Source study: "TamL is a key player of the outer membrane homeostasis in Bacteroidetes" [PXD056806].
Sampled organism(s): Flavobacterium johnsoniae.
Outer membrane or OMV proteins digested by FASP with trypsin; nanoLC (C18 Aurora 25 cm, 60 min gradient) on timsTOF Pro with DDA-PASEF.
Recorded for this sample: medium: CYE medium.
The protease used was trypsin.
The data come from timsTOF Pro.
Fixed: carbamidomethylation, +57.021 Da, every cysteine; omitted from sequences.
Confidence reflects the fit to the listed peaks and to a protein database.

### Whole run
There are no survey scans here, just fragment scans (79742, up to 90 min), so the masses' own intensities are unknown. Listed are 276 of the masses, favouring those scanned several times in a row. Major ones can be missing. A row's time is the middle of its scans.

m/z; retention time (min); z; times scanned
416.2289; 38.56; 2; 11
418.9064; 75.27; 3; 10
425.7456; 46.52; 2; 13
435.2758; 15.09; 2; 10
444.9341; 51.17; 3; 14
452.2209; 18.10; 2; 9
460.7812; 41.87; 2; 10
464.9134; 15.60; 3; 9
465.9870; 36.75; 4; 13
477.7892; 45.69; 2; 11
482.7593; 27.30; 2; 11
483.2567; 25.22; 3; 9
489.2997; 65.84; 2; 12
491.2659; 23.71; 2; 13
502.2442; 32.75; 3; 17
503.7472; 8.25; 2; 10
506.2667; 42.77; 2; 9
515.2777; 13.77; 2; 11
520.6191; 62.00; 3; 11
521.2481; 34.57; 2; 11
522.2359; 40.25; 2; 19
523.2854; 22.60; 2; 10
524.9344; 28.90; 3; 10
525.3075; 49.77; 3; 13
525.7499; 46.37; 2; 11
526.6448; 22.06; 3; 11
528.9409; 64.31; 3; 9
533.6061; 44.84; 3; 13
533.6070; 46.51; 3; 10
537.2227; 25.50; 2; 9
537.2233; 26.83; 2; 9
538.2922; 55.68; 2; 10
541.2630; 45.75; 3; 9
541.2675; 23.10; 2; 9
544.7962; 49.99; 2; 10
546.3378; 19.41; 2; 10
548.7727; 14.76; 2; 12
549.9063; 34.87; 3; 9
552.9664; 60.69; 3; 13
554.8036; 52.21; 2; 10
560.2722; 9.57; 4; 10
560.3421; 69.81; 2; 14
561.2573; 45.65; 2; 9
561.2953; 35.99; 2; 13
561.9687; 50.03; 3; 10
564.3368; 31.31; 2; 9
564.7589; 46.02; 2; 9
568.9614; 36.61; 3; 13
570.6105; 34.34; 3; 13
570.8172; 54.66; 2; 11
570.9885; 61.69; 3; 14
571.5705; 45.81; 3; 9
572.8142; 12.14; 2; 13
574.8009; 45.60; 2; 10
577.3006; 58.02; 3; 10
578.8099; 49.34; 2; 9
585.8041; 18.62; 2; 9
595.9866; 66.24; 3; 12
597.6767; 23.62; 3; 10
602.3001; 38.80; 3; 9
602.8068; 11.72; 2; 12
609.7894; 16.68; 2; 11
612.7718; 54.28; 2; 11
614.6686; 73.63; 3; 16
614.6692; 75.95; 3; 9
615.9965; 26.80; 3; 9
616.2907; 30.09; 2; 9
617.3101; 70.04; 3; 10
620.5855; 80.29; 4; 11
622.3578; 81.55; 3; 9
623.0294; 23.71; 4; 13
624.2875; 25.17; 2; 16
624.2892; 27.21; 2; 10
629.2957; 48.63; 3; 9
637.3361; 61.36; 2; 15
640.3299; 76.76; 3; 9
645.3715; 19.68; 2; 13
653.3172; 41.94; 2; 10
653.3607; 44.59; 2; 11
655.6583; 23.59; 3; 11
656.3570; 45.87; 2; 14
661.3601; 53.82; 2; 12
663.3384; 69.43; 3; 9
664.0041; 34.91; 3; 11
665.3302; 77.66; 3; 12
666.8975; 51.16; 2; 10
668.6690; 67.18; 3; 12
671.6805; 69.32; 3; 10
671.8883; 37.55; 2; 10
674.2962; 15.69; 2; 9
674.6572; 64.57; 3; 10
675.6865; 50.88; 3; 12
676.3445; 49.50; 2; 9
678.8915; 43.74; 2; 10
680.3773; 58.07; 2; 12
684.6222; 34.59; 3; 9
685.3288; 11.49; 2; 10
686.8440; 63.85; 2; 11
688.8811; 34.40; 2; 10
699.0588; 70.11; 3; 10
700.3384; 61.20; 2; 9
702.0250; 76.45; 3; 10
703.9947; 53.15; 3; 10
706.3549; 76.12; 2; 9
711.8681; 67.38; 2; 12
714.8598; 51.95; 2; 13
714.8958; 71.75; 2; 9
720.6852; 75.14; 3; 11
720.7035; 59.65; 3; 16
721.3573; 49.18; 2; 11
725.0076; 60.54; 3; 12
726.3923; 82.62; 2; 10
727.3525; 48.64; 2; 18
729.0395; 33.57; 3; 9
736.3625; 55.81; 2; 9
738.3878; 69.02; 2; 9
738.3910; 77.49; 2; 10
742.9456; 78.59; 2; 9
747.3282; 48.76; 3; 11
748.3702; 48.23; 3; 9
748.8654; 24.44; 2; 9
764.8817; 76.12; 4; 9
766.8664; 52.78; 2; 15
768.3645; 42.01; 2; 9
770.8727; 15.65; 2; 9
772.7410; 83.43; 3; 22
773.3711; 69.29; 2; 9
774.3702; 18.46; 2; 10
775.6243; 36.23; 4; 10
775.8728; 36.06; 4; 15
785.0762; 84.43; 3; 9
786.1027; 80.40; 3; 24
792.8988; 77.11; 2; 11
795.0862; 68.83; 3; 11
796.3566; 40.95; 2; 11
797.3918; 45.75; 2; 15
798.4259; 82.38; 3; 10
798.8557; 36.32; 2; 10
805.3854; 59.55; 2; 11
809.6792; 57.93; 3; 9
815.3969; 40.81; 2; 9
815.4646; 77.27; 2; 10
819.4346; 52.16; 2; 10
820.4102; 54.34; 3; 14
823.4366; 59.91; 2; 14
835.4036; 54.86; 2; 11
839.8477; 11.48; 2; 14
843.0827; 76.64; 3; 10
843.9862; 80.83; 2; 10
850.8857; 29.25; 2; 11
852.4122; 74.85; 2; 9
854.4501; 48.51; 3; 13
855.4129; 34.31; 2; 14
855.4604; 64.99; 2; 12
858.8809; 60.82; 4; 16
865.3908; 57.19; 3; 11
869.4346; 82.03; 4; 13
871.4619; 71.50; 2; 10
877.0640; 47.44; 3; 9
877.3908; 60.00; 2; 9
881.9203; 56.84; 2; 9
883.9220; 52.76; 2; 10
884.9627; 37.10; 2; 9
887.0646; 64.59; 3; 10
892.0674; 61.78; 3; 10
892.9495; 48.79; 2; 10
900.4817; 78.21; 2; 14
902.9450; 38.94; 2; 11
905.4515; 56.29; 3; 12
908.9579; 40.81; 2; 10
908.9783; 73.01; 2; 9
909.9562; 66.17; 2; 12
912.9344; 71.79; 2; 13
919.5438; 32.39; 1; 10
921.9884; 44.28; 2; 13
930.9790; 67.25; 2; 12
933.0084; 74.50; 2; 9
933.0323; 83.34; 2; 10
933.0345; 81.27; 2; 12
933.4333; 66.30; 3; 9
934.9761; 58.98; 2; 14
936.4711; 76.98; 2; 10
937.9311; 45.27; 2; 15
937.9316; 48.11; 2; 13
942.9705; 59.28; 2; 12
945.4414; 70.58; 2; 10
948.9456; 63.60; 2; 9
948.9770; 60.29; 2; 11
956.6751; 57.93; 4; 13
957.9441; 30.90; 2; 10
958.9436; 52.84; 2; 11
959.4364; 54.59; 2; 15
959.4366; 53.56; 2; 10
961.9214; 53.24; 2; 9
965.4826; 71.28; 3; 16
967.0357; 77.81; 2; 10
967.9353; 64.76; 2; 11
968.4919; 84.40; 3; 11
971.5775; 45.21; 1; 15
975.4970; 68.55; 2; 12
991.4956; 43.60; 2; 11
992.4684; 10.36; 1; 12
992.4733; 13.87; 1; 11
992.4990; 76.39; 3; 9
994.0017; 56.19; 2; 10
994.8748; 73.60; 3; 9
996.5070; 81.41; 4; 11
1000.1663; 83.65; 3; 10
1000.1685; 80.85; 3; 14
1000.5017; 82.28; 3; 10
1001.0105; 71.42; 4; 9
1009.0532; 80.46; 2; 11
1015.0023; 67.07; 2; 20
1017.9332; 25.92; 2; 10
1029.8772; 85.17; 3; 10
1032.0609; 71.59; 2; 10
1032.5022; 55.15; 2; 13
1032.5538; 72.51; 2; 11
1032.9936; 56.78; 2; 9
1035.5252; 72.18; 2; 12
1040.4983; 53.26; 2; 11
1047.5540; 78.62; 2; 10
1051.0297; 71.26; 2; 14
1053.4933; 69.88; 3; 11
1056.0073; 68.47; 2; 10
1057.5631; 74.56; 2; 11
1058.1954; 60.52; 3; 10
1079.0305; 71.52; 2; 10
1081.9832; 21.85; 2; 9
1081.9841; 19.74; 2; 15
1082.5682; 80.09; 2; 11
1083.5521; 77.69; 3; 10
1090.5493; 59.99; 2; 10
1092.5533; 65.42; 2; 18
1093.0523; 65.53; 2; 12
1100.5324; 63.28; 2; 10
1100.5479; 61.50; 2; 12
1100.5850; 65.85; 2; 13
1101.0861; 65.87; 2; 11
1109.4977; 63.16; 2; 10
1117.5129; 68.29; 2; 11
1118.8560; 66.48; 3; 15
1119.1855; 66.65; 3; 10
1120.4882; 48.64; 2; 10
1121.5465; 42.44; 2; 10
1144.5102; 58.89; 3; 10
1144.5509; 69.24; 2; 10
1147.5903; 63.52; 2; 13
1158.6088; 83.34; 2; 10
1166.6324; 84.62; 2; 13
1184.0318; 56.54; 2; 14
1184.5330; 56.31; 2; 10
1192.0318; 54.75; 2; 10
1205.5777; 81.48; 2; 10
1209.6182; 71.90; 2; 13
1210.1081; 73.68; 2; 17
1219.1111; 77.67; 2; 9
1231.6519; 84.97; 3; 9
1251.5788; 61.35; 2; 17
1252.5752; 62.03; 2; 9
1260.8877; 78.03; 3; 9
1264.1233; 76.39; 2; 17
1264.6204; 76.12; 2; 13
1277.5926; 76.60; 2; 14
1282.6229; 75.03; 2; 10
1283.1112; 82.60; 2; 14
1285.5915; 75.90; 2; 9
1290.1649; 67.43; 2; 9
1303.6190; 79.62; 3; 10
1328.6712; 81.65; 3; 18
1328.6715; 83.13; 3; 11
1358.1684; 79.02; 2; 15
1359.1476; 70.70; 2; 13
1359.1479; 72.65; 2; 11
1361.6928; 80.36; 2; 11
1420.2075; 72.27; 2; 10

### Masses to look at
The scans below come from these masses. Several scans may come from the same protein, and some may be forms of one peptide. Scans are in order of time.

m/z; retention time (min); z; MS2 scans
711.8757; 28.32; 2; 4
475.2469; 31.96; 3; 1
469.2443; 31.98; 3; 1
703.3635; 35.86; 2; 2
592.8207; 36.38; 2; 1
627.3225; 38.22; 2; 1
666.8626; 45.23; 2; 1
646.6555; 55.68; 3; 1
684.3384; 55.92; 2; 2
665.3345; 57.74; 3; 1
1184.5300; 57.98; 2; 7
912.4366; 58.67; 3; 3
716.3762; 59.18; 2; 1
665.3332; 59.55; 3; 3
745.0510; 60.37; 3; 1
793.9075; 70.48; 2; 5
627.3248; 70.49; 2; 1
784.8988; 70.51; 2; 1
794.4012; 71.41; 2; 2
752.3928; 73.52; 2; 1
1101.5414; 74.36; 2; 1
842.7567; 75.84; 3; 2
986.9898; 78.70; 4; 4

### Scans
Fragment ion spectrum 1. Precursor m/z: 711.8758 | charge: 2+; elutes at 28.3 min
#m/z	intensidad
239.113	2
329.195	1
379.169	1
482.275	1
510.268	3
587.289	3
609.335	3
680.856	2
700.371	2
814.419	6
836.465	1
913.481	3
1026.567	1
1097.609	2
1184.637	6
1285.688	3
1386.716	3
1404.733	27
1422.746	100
Assignments:
329.195  y_3
587.289  y_6
700.371  y_7
814.419  y_8
913.481  y_9
1026.567  y_10
1097.609  y_11
1184.637  y_12
1285.688  y_13
239.113  b_2
510.268  b_5
609.335  b_6
836.465  b_8
379.169  b_4-H2O
482.275  a_5
1422.746  prec
Proposed peptide: HTSALVNINGSPGR, probability 0.99
Protein: TonB-dependent receptor, plug (Fjoh_1490, A5FJU2)

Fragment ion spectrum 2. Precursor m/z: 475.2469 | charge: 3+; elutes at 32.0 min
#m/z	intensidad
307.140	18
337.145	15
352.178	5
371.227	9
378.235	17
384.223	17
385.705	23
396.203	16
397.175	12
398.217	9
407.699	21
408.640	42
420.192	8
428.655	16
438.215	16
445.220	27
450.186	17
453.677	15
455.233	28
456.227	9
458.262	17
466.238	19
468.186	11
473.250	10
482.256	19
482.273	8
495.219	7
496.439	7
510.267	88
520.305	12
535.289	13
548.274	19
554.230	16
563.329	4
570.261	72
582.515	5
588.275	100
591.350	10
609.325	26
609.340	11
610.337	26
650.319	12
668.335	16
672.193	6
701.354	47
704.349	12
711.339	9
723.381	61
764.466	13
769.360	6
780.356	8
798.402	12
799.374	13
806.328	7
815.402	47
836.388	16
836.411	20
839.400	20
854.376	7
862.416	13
Against scan 1, the neutral mass is about 0.98 Da heavier. Shared peaks include that scan's b_5 and b_6. Moved by the same mass: that scan's y_6 to 588.275, y_7 to 701.354, y_8 to 815.402.
Assignments:
473.250  y_5
588.275  y_6
701.354  y_7
815.402  y_8
510.267  b_5
609.340  b_6
723.381  b_7
548.274  b_11^2+
398.217  y_4-H2O
455.233  y_5-H2O
456.227  y_5-NH3
570.261  y_6-H2O
482.273  a_5
371.227  int. SALV
Proposed peptide: HTSALVNIN[Deamidated]GSPGR, probability 0.85
Protein: TonB-dependent receptor, plug (Fjoh_1490, A5FJU2)

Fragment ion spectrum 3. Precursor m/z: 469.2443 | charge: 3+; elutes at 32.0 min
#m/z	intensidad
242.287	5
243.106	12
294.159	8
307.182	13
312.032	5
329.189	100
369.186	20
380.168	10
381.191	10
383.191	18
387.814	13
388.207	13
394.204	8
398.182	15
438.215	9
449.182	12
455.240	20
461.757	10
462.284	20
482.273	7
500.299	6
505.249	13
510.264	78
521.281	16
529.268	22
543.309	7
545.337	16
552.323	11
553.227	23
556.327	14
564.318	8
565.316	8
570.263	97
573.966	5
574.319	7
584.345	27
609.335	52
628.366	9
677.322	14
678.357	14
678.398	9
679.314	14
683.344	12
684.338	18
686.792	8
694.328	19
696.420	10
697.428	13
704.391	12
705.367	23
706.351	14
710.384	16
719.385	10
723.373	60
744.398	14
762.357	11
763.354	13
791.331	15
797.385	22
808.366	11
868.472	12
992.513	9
Assignments:
329.189  y_3
570.263  y_6
683.344  y_7
797.385  y_8
510.264  b_5
609.335  b_6
723.373  b_7
455.240  y_5-H2O
553.227  y_6-NH3
992.513  y_10-NH3
705.367  b_7-H2O
706.351  b_7-NH3
482.273  a_5
Proposed peptide: HTSALVNIN[Ammonia-loss]GSPGR, probability 0.35
Protein: TonB-dependent receptor, plug (Fjoh_1490, A5FJU2), if the peptide is right

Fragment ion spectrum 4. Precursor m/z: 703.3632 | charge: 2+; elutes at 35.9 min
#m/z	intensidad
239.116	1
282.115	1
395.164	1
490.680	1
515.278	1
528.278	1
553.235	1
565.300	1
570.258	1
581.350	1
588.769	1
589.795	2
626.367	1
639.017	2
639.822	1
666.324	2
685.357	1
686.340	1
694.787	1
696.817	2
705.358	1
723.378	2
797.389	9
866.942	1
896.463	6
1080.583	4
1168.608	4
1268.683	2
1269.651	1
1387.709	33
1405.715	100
Against scan 1, this peptide measures about 17.03 Da lighter. Shared peaks include scan 1's b_2. Moved by the same mass: that scan's y_6 to 570.258, y_8 to 797.389, y_9 to 896.463, y_11 to 1080.583, y_13 to 1268.683.
Assignments:
570.258  y_6
797.389  y_8
896.463  y_9
1080.583  y_11
1268.683  y_13
239.116  b_2
723.378  b_7
553.235  y_6-NH3
666.324  y_7-NH3
705.358  b_7-H2O
1405.715  prec
Proposed peptide: HTSALVNIN[Ammonia-loss]GSPGR, probability 0.65
Protein: TonB-dependent receptor, plug (Fjoh_1490, A5FJU2), if the peptide is right

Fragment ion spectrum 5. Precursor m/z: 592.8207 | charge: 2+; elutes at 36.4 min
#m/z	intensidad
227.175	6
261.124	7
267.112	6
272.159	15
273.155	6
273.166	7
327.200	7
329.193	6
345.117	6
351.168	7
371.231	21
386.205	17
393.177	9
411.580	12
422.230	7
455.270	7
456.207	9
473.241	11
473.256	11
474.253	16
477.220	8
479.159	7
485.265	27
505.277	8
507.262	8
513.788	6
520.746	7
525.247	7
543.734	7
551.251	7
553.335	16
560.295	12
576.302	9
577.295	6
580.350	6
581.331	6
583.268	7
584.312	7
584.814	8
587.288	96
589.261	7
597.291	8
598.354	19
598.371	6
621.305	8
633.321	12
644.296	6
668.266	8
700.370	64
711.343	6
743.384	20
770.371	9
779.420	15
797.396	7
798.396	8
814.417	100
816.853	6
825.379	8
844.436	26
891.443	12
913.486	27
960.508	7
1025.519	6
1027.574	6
Compared with scan 1, the neutral mass is about 238.11 Da lighter. Recurring here: scan 1's y_3, y_6, y_7, y_8 and y_9. Shifted by that mass: scan 1's b_5 to 272.159 (b_3 here), b_6 to 371.231 (b_4 here), b_8 to 598.354 (b_6 here).
Assignments:
329.193  y_3
473.241  y_5
587.288  y_6
700.370  y_7
814.417  y_8
913.486  y_9
513.788  y_10^2+
272.159  b_3
371.231  b_4
485.265  b_5
598.354  b_6
797.396  y_8-NH3
505.277  y_10-NH3^2+
580.350  b_6-H2O
581.331  b_6-NH3
584.312  prec-NH3^2+
327.200  int. LVN
584.814  prec-NH3^2+ M+1
Proposed peptide: SALVNINGSPGR, probability 0.99
Protein: TonB-dependent receptor, plug (Fjoh_1490, A5FJU2)

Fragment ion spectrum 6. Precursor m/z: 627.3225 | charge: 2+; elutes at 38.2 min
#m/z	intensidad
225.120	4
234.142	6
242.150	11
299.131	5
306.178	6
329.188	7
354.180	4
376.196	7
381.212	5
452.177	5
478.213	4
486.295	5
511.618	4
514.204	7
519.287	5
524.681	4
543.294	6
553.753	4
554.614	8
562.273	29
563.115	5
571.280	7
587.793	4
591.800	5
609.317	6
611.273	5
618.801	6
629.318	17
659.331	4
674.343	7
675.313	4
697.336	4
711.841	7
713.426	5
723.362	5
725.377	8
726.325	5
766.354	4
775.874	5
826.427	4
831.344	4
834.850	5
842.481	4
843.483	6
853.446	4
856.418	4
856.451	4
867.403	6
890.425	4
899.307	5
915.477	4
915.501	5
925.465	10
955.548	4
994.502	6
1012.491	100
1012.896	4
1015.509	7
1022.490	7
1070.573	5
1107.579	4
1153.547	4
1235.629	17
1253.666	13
Assignments:
234.142  y_2
381.212  y_3
609.317  y_5
723.362  y_6
925.465  y_8
1012.491  y_9
242.150  b_2
329.188  b_3
994.502  y_9-H2O
562.273  y_10-NH3^2+
225.120  b_2-NH3
856.418  b_8-NH3
618.801  prec-NH3^2+
Proposed peptide: LQSTTNLDFSK, probability 0.99
Protein: TonB-dependent receptor, plug (Fjoh_1490, A5FJU2)

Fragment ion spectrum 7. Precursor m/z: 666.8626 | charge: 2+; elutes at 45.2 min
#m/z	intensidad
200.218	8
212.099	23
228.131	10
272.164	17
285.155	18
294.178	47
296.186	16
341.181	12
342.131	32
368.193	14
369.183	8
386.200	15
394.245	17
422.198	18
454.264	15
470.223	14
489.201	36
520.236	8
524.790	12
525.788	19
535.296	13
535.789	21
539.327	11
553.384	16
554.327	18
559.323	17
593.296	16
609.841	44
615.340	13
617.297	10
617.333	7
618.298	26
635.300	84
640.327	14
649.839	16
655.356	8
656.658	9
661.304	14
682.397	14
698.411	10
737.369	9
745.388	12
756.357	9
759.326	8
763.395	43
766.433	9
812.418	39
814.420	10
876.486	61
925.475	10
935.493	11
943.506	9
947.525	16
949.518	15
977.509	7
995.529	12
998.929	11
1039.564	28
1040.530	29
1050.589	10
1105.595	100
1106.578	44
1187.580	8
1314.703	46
Assignments:
294.178  y_2
635.300  y_5
763.395  y_6
876.486  y_7
947.525  y_8
524.790  y_9^2+
1105.595  y_10
609.841  y_11^2+
228.131  b_2
285.155  b_3
386.200  b_4
698.411  b_7
520.236  y_4-H2O
617.297  y_5-H2O
745.388  y_6-H2O
368.193  b_4-H2O
369.183  b_4-NH3
342.131  int. PED
470.223  int. KPED
Proposed peptide: NLGTALKPEDFK, probability 0.99
Protein: NLP/P60 protein (Fjoh_4966, A5FA04)

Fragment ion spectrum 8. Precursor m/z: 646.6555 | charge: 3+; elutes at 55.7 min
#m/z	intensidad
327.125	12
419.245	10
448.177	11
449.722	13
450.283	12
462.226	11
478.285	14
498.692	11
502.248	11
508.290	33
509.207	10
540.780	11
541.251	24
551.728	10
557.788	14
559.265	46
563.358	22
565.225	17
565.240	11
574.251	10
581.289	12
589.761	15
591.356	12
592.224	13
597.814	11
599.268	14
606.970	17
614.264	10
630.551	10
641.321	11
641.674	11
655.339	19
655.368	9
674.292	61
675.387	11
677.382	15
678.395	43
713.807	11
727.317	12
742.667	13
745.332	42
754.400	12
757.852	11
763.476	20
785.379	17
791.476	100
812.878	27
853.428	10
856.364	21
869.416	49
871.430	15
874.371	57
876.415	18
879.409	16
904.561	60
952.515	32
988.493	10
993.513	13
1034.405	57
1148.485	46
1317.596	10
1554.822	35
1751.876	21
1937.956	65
Assignments:
502.248  y_4
559.265  y_5
674.292  y_6
745.332  y_7
874.371  y_8
1034.405  y_9
574.251  y_10^2+
1317.596  y_12
812.878  y_15^2+
869.416  y_16^2+
508.290  b_5
678.395  b_7
791.476  b_8
904.561  b_9
541.251  y_5-H2O
727.317  y_7-H2O
856.364  y_8-H2O
565.240  y_10-H2O^2+
1937.956  prec
Proposed peptide: TVIGHLGIICEADGMHSK, probability 0.99
Protein: NLP/P60 protein (Fjoh_4966, A5FA04)

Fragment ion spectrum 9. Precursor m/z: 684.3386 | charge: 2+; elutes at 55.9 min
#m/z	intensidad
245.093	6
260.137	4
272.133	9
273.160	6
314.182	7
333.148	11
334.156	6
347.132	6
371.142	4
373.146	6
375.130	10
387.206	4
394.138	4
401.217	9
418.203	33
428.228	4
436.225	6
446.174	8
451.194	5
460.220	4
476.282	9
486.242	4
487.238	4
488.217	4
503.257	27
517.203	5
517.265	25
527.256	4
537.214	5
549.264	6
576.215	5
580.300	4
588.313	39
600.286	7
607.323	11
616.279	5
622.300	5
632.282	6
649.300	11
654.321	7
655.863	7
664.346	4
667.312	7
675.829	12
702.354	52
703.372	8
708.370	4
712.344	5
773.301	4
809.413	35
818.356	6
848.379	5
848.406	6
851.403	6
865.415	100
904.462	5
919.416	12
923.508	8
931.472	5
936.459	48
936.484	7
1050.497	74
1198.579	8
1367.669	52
Assignments:
418.203  y_3
517.265  y_4
588.313  y_5
702.354  y_6
865.415  y_7
936.459  y_8
1050.497  y_9
503.257  b_5
851.403  b_8
272.133  y_2-NH3
848.379  y_7-NH3
919.416  y_8-NH3
460.220  y_8-NH3^2+
486.242  b_5-NH3
649.300  b_6-NH3
675.829  prec-NH3^2+
1367.669  prec
Proposed peptide: GIFNAYNAVENR, probability 0.99
Protein: TonB-dependent receptor, plug (Fjoh_1490, A5FJU2)

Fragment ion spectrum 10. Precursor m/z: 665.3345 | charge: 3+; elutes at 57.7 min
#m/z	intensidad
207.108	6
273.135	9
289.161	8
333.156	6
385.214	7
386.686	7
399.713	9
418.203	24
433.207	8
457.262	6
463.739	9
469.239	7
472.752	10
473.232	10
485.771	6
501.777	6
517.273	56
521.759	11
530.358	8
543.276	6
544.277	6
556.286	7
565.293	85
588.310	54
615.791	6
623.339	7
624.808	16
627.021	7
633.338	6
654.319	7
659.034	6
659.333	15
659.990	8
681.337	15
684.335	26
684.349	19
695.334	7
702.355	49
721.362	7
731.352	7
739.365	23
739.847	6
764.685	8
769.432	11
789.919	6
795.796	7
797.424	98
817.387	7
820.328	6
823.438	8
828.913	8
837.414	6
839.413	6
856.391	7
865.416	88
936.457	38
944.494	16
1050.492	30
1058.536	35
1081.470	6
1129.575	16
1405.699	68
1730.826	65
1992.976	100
Compared with scan 9, the neutral mass is about 626.32 Da heavier. The peaks in common include scan 9's y_3, y_4, y_5, y_6, y_7, y_8 and y_9. Moved by the same mass: scan 9's b_5 to 1129.575 (b_11 here).
Assignments:
289.161  y_2
418.203  y_3
517.273  y_4
588.310  y_5
702.355  y_6
865.416  y_7
433.207  y_7^2+
936.457  y_8
1050.492  y_9
684.335  y_12^2+
684.349  b_7
797.424  b_8
944.494  b_9
472.752  b_9^2+
1058.536  b_10
1129.575  b_11
565.293  b_11^2+
739.365  b_14^2+
463.739  b_9-H2O^2+
556.286  b_11-H2O^2+
695.334  b_13-NH3^2+
769.432  a_8
659.333  prec-H2O^3+
333.156  int. FNA
Proposed peptide: AGIRNN[Deamidated]GIFNAYNAVENR, probability 0.75; AGIRN[Deamidated]NGIFNAYNAVENR, probability 0.15
These differ only in where the modification sits.
Protein: TonB-dependent receptor, plug (Fjoh_1490, A5FJU2)

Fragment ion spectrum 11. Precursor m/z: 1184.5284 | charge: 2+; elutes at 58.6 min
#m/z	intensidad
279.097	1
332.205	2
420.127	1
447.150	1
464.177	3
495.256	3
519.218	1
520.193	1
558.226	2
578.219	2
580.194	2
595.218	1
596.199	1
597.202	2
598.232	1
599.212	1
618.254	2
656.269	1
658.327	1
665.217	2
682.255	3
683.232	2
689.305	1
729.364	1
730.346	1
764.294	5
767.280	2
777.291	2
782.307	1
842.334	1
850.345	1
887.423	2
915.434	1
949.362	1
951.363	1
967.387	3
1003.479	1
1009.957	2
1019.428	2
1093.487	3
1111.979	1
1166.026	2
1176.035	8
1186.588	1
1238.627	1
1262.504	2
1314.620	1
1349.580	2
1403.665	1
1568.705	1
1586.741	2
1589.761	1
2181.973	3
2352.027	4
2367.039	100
Assignments:
495.256  y_4
658.327  y_5
729.364  y_6
1314.620  y_12
1586.741  y_15
1009.957  y_19^2+
2181.973  y_20
596.199  b_5
683.232  b_6
782.307  b_7
967.387  b_9
1568.705  y_15-H2O
447.150  b_4-H2O
665.217  b_6-H2O
764.294  b_7-H2O
949.362  b_9-H2O
1349.580  b_13-H2O
Proposed peptide: ADYN[Deamidated]MSVGQSELASGQAYYNAK, probability 0.30
Protein: TonB-dependent receptor, plug (Fjoh_1490, A5FJU2), if the peptide is right

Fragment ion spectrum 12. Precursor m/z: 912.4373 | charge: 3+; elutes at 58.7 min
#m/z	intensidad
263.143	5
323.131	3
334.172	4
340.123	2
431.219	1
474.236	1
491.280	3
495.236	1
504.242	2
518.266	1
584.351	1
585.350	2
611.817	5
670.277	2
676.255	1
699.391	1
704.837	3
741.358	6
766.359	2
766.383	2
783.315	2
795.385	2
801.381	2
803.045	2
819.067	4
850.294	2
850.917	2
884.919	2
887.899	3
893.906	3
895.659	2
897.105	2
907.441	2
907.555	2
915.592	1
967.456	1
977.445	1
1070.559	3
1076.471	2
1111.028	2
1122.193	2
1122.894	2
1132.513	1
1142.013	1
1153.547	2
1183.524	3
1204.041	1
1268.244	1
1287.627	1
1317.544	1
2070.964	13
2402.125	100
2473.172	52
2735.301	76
Assignments:
584.351  y_5
699.391  y_6
611.817  y_11^2+
704.837  y_13^2+
884.919  y_17^2+
2070.964  y_20
2402.125  y_23
801.381  y_23^3+
2473.172  y_24
263.143  b_2
334.172  b_3
518.266  b_5
766.383  b_7
967.456  b_9
1076.471  b_21^2+
2735.301  prec
Proposed peptide: YVAPSFTSNATSTADATDHVDPAQLR, probability 0.90
Protein: TonB-dependent receptor, plug (Fjoh_1490, A5FJU2)

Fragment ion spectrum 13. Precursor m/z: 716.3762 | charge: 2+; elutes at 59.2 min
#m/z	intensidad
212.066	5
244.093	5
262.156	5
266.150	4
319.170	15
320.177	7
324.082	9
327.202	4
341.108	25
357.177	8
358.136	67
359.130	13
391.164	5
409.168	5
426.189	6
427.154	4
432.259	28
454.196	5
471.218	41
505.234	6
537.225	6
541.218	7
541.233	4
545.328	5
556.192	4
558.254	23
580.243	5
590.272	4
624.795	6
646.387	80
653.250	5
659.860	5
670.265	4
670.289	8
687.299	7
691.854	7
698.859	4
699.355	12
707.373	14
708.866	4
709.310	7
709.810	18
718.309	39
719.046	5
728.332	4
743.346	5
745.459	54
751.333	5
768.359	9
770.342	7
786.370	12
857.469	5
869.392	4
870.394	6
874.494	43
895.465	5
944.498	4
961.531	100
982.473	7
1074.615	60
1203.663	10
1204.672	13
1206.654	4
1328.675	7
Assignments:
262.156  y_2
319.170  y_3
432.259  y_4
646.387  y_6
745.459  y_7
874.494  y_8
961.531  y_9
1074.615  y_10
1203.663  y_11
358.136  b_3
471.218  b_4
558.254  b_5
687.299  b_6
786.370  b_7
857.469  y_8-NH3
944.498  y_9-NH3
212.066  b_2-NH3
341.108  b_3-NH3
454.196  b_4-NH3
541.218  b_5-NH3
670.265  b_6-NH3
768.359  b_7-H2O
869.392  b_8-H2O
870.394  b_8-NH3
982.473  b_9-H2O
707.373  prec-H2O^2+
244.093  int. NE
357.177  int. NEL
1204.672  y_11 M+1
Proposed peptide: NNELSEVTIIGSR, probability 0.99
Protein: TonB-dependent receptor, plug (Fjoh_1490, A5FJU2)

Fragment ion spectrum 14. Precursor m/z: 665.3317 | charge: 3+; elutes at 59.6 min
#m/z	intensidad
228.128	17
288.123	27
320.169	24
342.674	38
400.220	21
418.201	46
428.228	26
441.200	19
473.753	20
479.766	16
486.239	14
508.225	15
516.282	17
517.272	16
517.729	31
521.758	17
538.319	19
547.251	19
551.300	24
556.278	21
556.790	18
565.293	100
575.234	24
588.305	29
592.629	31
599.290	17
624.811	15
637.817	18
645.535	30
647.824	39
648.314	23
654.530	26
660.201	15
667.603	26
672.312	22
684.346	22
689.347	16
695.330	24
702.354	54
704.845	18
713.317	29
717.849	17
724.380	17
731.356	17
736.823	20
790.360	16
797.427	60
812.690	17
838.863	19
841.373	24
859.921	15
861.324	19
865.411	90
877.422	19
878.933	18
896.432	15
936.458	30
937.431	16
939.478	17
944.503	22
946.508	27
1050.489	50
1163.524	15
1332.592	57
Against scan 9, the neutral mass is about 626.31 Da heavier. Recurring here: scan 9's y_3, y_4, y_5, y_6, y_7, y_8 and y_9.
Assignments:
418.201  y_3
517.272  y_4
588.305  y_5
702.354  y_6
865.411  y_7
936.458  y_8
1050.489  y_9
599.290  y_10^2+
684.346  b_7
342.674  b_7^2+
797.427  b_8
944.503  b_9
565.293  b_11^2+
790.360  y_14-NH3^2+
556.278  b_11-H2O^2+
637.817  b_12-H2O^2+
695.330  b_13-NH3^2+
Proposed peptide: AGIRNN[Deamidated]GIFNAYNAVENR, probability 0.65; AGIRN[Deamidated]NGIFNAYNAVENR, probability 0.25
These differ only in where the modification sits.
Protein: TonB-dependent receptor, plug (Fjoh_1490, A5FJU2)

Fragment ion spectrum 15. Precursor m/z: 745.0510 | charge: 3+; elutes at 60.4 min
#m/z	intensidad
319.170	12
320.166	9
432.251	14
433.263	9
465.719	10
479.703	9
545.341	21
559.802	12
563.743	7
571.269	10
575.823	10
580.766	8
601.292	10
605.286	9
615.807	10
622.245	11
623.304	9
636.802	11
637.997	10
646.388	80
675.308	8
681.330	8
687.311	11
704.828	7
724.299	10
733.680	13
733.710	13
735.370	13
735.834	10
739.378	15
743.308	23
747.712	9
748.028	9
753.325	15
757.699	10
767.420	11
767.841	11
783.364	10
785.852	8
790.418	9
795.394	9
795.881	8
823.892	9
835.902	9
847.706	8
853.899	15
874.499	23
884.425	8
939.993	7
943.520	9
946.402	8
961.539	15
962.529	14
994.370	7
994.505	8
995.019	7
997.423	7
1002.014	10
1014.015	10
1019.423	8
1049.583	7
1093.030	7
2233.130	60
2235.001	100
Against scan 13, the neutral mass is about 801.39 Da heavier. Recurring here: that scan's y_3, y_4, y_6, y_8 and y_9.
Assignments:
319.170  y_3
432.251  y_4
545.341  y_5
646.388  y_6
874.499  y_8
961.539  y_9
1002.014  y_18^2+
636.802  b_11^2+
943.520  y_9-H2O
571.269  b_10-H2O^2+
735.834  b_13-H2O^2+
785.852  b_14-NH3^2+
835.902  b_15-H2O^2+
739.378  prec-NH3^3+
2233.130  prec
Proposed peptide: TEQDSLKNNELSEVTIIGSR, probability 0.90
Protein: TonB-dependent receptor, plug (Fjoh_1490, A5FJU2)

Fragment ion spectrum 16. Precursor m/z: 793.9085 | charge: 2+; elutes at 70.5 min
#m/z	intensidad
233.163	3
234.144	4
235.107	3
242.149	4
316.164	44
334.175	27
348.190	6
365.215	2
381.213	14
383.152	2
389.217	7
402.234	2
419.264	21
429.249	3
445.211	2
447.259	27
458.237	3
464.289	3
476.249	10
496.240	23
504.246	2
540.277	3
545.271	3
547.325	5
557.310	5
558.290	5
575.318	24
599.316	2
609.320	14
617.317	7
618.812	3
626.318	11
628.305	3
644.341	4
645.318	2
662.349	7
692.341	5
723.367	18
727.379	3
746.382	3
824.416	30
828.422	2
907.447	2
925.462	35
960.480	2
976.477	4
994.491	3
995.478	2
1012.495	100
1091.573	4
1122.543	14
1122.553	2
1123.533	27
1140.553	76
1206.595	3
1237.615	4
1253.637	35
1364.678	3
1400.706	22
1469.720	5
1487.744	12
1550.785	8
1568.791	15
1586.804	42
Relative to scan 6, this peptide measures about 333.17 Da heavier. The peaks in common include scan 6's y_2, y_3, y_5, y_6, y_8 and y_9. Moved by the same mass: that scan's b_2 to 575.318 (b_5 here), b_3 to 662.349 (b_6 here).
Assignments:
234.144  y_2
381.213  y_3
496.240  y_4
609.320  y_5
723.367  y_6
824.416  y_7
925.462  y_8
1012.495  y_9
1140.553  y_10
1253.637  y_11
1400.706  y_12
1487.744  y_13
334.175  b_3
447.259  b_4
575.318  b_5
662.349  b_6
1091.573  b_10
1206.595  b_11
907.447  y_8-H2O
994.491  y_9-H2O
1122.543  y_10-H2O
1123.533  y_10-NH3
618.812  y_11-NH3^2+
692.341  y_12-NH3^2+
1469.720  y_13-H2O
316.164  b_3-H2O
429.249  b_4-H2O
557.310  b_5-H2O
558.290  b_5-NH3
644.341  b_6-H2O
645.318  b_6-NH3
960.480  b_9-H2O
419.264  a_4
547.325  a_5
1586.804  prec
235.107  int. SF
242.149  int. LQ
348.190  int. SFL
389.217  int. FLQ
476.249  int. SFLQ
Proposed peptide: VSFLQSTTNLDFSK, probability 0.99
Protein: TonB-dependent receptor, plug (Fjoh_1490, A5FJU2)

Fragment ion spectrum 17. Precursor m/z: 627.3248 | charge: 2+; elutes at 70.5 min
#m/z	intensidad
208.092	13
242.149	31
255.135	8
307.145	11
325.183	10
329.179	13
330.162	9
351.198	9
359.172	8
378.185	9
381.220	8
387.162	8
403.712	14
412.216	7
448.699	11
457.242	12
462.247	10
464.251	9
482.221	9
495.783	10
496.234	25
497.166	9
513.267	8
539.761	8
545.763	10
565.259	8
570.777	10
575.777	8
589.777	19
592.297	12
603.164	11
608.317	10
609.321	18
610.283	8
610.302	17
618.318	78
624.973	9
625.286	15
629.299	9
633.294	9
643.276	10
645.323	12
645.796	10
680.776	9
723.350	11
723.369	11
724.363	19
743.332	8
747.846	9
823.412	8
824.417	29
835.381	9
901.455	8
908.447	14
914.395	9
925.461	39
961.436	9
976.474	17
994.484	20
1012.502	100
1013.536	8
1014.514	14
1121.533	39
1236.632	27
The same precursor as scan 6, but 32 min later. The peaks in common include scan 6's b_2, b_3, y_3, y_5, y_6, y_8 and y_9.
Assignments:
381.220  y_3
496.234  y_4
609.321  y_5
723.369  y_6
824.417  y_7
925.461  y_8
1012.502  y_9
570.777  y_10^2+
242.149  b_2
329.179  b_3
645.323  b_6
592.297  y_5-NH3
403.712  y_7-H2O^2+
908.447  y_8-NH3
994.484  y_9-H2O
412.216  b_4-H2O
513.267  b_5-H2O
618.318  prec-H2O^2+
Proposed peptide: LQSTTNLDFSK, probability 0.99
Protein: TonB-dependent receptor, plug (Fjoh_1490, A5FJU2)

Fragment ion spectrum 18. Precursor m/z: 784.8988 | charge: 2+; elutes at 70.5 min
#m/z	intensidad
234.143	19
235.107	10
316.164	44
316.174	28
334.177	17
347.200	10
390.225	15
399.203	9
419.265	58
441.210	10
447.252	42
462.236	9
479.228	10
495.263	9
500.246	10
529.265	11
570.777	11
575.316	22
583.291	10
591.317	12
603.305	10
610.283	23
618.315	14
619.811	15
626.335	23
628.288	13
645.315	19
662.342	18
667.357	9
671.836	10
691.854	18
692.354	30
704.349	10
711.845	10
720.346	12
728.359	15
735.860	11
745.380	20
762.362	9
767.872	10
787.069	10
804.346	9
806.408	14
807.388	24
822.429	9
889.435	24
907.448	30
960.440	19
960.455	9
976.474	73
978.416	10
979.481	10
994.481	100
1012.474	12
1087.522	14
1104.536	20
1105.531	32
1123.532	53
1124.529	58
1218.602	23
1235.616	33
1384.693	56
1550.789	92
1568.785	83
Against scan 16, this peptide measures about 18.02 Da lighter. Recurring here: that scan's b_3, b_4, b_5, b_6 and y_2. Moved by the same mass: scan 16's y_7 to 806.408, y_8 to 907.448, y_9 to 994.481, y_11 to 1235.616.
Assignments:
234.143  y_2
591.317  y_5
806.408  y_7
907.448  y_8
994.481  y_9
1235.616  y_11
618.315  y_11^2+
691.854  y_12^2+
334.177  b_3
447.252  b_4
575.316  b_5
662.342  b_6
889.435  y_8-H2O
976.474  y_9-H2O
1104.536  y_10-H2O
1105.531  y_10-NH3
1218.602  y_11-NH3
316.164  b_3-H2O
645.315  b_6-NH3
745.380  b_7-H2O
419.265  a_4
1568.785  prec
235.107  int. SF
692.354  y_12^2+ M+1
Proposed peptide: VSFLQSTTNLD[Dehydrated]FSK, probability 0.55; VSFLQSTT[Dehydrated]NLDFSK, probability 0.15; VSFLQSTTNLDFS[Dehydrated]K, probability 0.10
These differ only in where the modification sits.
Protein: TonB-dependent receptor, plug (Fjoh_1490, A5FJU2), if the peptide is right

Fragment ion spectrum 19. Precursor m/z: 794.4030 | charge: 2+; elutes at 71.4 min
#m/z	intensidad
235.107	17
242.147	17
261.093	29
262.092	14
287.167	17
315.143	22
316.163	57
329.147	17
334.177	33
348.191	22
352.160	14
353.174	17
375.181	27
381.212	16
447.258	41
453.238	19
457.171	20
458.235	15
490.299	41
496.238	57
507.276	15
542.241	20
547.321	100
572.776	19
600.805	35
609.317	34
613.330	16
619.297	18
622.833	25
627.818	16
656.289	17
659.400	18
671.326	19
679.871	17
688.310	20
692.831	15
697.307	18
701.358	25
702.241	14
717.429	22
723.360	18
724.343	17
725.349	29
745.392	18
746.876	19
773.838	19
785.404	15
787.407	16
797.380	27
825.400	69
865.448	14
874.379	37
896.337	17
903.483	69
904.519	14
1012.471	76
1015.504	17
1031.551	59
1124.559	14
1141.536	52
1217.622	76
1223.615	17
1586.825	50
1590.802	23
Against scan 16, this peptide measures about 0.99 Da heavier. Shared peaks include scan 16's b_3, b_4, y_3, y_4 and y_5. Shifted by that mass: scan 16's y_6 to 724.343, y_7 to 825.400, y_10 to 1141.536.
Assignments:
381.212  y_3
496.238  y_4
609.317  y_5
724.343  y_6
825.400  y_7
1141.536  y_10
627.818  y_11^2+
701.358  y_12^2+
334.177  b_3
447.258  b_4
619.297  y_11-NH3^2+
692.831  y_12-NH3^2+
316.163  b_3-H2O
745.392  b_7-H2O
785.404  prec-H2O^2+
348.191  int. SFL
Proposed peptide: VSFLQSTTN[Deamidated]LDFSK, probability 0.95
Protein: TonB-dependent receptor, plug (Fjoh_1490, A5FJU2)

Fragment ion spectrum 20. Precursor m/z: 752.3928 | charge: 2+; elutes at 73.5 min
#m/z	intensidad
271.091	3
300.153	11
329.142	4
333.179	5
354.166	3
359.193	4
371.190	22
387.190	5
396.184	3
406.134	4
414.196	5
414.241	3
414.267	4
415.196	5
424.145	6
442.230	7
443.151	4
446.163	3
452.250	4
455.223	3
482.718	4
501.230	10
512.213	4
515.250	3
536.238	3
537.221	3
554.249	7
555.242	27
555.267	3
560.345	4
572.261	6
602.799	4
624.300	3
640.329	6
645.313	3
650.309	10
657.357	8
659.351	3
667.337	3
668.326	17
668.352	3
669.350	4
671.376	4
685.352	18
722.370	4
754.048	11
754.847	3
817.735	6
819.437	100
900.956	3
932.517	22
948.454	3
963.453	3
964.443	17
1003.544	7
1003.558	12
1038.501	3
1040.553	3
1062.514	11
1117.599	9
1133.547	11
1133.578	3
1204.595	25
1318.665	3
Assignments:
819.437  y_7
932.517  y_8
1003.558  y_9
1117.599  y_10
387.190  b_4
501.230  b_5
572.261  b_6
685.352  b_7
555.242  b_6-NH3
667.337  b_7-H2O
668.326  b_7-NH3
359.193  a_4
657.357  a_7
414.196  int. DLNA
Proposed peptide: GTDLNAIPSFAIER, probability 0.90
Protein: TonB-dependent receptor, plug (Fjoh_1490, A5FJU2)

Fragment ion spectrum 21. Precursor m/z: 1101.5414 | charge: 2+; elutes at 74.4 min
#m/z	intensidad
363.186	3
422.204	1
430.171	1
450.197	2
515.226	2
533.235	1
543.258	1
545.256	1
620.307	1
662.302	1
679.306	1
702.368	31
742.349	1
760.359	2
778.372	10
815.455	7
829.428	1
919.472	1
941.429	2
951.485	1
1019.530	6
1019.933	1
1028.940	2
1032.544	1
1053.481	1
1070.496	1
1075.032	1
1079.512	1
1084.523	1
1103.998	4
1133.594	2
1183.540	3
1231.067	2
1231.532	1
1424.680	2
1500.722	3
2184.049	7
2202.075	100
Assignments:
363.186  y_3
702.368  y_6
815.455  y_7
1019.530  y_9
1133.594  y_10
1424.680  y_12
450.197  b_5
679.306  b_7
778.372  b_8
941.429  b_9
1183.540  b_11
1500.722  b_14
533.235  b_6-H2O
760.359  b_8-H2O
422.204  a_5
2202.075  prec
Proposed peptide: GSGTFTQVYQNGFLPEIESK, probability 0.90
Protein: TonB-dependent receptor, plug (Fjoh_1490, A5FJU2)

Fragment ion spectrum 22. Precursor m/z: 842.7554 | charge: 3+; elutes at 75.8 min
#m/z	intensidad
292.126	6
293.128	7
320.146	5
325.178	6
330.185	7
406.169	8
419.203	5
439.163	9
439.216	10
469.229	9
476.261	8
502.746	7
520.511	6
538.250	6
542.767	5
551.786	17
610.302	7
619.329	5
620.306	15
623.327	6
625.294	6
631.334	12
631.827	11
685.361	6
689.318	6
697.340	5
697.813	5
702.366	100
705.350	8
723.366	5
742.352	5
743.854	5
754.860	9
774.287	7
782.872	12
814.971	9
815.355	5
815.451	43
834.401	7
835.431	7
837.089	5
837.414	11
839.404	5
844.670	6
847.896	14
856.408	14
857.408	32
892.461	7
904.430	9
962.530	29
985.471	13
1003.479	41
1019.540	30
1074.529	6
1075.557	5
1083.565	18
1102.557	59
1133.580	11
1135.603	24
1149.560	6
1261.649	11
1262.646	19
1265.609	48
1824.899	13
Against scan 21, the neutral mass is about 324.18 Da heavier. The peaks in common include scan 21's y_6, y_7, y_9 and y_10. Moved by the same mass: that scan's b_7 to 1003.479 (b_10 here), b_8 to 1102.557 (b_11 here), b_9 to 1265.609 (b_12 here), b_14 to 1824.899 (b_17 here).
Assignments:
702.366  y_6
815.451  y_7
962.530  y_8
1019.540  y_9
1133.580  y_10
1261.649  y_11
631.334  y_11^2+
1003.479  b_10
1102.557  b_11
1265.609  b_12
1824.899  b_17
1149.560  y_21-H2O^2+
857.408  b_9-H2O
985.471  b_10-H2O
837.089  prec-NH3^3+
406.169  int. YQN
469.229  int. PEIE
Proposed peptide: LPNGSGTFTQVYQNGFLPEIESK, probability 0.90
Protein: TonB-dependent receptor, plug (Fjoh_1490, A5FJU2)

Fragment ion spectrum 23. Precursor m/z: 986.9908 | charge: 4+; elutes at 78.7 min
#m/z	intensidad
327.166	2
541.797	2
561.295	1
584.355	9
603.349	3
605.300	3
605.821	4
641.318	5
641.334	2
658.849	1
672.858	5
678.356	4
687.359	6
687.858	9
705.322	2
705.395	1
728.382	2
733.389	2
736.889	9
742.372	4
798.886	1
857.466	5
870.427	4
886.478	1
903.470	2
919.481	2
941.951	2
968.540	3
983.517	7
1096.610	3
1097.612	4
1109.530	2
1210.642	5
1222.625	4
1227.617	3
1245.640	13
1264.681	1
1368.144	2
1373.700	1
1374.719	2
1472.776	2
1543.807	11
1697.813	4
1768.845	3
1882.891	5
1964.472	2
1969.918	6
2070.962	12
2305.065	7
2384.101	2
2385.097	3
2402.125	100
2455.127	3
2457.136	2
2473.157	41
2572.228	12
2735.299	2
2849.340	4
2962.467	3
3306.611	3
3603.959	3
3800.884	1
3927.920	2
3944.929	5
Compared with scan 12, this peptide measures about 1209.64 Da heavier. The peaks in common include scan 12's y_5, y_20, y_23 and y_24. Moved by the same mass: that scan's b_2 to 1472.776 (b_14 here), b_3 to 1543.807 (b_15 here).
Assignments:
584.355  y_5
1222.625  y_11
798.886  y_15^2+
1697.813  y_16
1768.845  y_17
1882.891  y_18
941.951  y_18^2+
1969.918  y_19
2070.962  y_20
1109.530  y_21^2+
2305.065  y_22
2402.125  y_23
2473.157  y_24
2572.228  y_25
2735.299  y_26
1368.144  y_26^2+
2849.340  y_27
641.318  b_7
742.372  b_8
870.427  b_9
983.517  b_10
1096.610  b_11
1210.642  b_12
1373.700  b_13
1472.776  b_14
1543.807  b_15
2384.101  y_23-H2O
2385.097  y_23-NH3
2455.127  y_24-H2O
3944.929  prec
327.166  int. PQT
Proposed peptide: GAPQTSVTQILNYVAPSFTSNATSTADATDHVDPAQLR, probability 0.98
Protein: TonB-dependent receptor, plug (Fjoh_1490, A5FJU2)

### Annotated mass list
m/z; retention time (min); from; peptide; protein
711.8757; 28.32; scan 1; HTSALVNINGSPGR; TonB-dependent receptor, plug (A5FJU2)
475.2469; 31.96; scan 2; HTSALVNIN[Deamidated]GSPGR; TonB-dependent receptor, plug (A5FJU2)
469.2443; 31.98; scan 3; HTSALVNIN[Ammonia-loss]GSPGR (only a guess); TonB-dependent receptor, plug (A5FJU2), if the peptide is right
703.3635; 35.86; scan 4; HTSALVNIN[Ammonia-loss]GSPGR (uncertain); TonB-dependent receptor, plug (A5FJU2), if the peptide is right
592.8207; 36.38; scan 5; SALVNINGSPGR; TonB-dependent receptor, plug (A5FJU2)
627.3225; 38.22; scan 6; LQSTTNLDFSK; TonB-dependent receptor, plug (A5FJU2)
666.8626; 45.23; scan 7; NLGTALKPEDFK; NLP/P60 protein (A5FA04)
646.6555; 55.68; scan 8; TVIGHLGIICEADGMHSK; NLP/P60 protein (A5FA04)
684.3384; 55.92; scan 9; GIFNAYNAVENR; TonB-dependent receptor, plug (A5FJU2)
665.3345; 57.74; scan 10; AGIRNN[Deamidated]GIFNAYNAVENR (site uncertain); TonB-dependent receptor, plug (A5FJU2)
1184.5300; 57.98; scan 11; ADYN[Deamidated]MSVGQSELASGQAYYNAK (only a guess); TonB-dependent receptor, plug (A5FJU2), if the peptide is right
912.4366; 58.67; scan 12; YVAPSFTSNATSTADATDHVDPAQLR; TonB-dependent receptor, plug (A5FJU2)
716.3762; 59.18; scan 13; NNELSEVTIIGSR; TonB-dependent receptor, plug (A5FJU2)
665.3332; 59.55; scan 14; AGIRNN[Deamidated]GIFNAYNAVENR (site uncertain); TonB-dependent receptor, plug (A5FJU2)
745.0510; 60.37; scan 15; TEQDSLKNNELSEVTIIGSR; TonB-dependent receptor, plug (A5FJU2)
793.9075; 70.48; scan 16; VSFLQSTTNLDFSK; TonB-dependent receptor, plug (A5FJU2)
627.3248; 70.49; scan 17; LQSTTNLDFSK; TonB-dependent receptor, plug (A5FJU2)
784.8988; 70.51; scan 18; VSFLQSTTNLD[Dehydrated]FSK (uncertain); TonB-dependent receptor, plug (A5FJU2), if the peptide is right
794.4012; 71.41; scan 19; VSFLQSTTN[Deamidated]LDFSK; TonB-dependent receptor, plug (A5FJU2)
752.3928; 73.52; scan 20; GTDLNAIPSFAIER; TonB-dependent receptor, plug (A5FJU2)
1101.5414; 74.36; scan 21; GSGTFTQVYQNGFLPEIESK; TonB-dependent receptor, plug (A5FJU2)
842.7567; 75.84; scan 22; LPNGSGTFTQVYQNGFLPEIESK; TonB-dependent receptor, plug (A5FJU2)
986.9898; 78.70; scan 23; GAPQTSVTQILNYVAPSFTSNATSTADATDHVDPAQLR; TonB-dependent receptor, plug (A5FJU2)

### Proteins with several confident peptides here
- Scans 1, 2, 5, 6, 9, 10, 12, 13, 14, 15, 16, 17, 19, 20, 21, 22 and 23: 13 peptides of TonB-dependent receptor, plug (Fjoh_1490, A5FJU2). These scans cover residues 24-43, 67-104, 121-134, 138-151, 241-258, 383-405 and 460-473 of its 948 residues. Scans 3, 4, 11 and 18 may belong here too.
- Scans 7 and 8: 2 peptides of NLP/P60 protein (Fjoh_4966, A5FA04). These scans cover residues 92-103 and 117-134 of its 169 residues.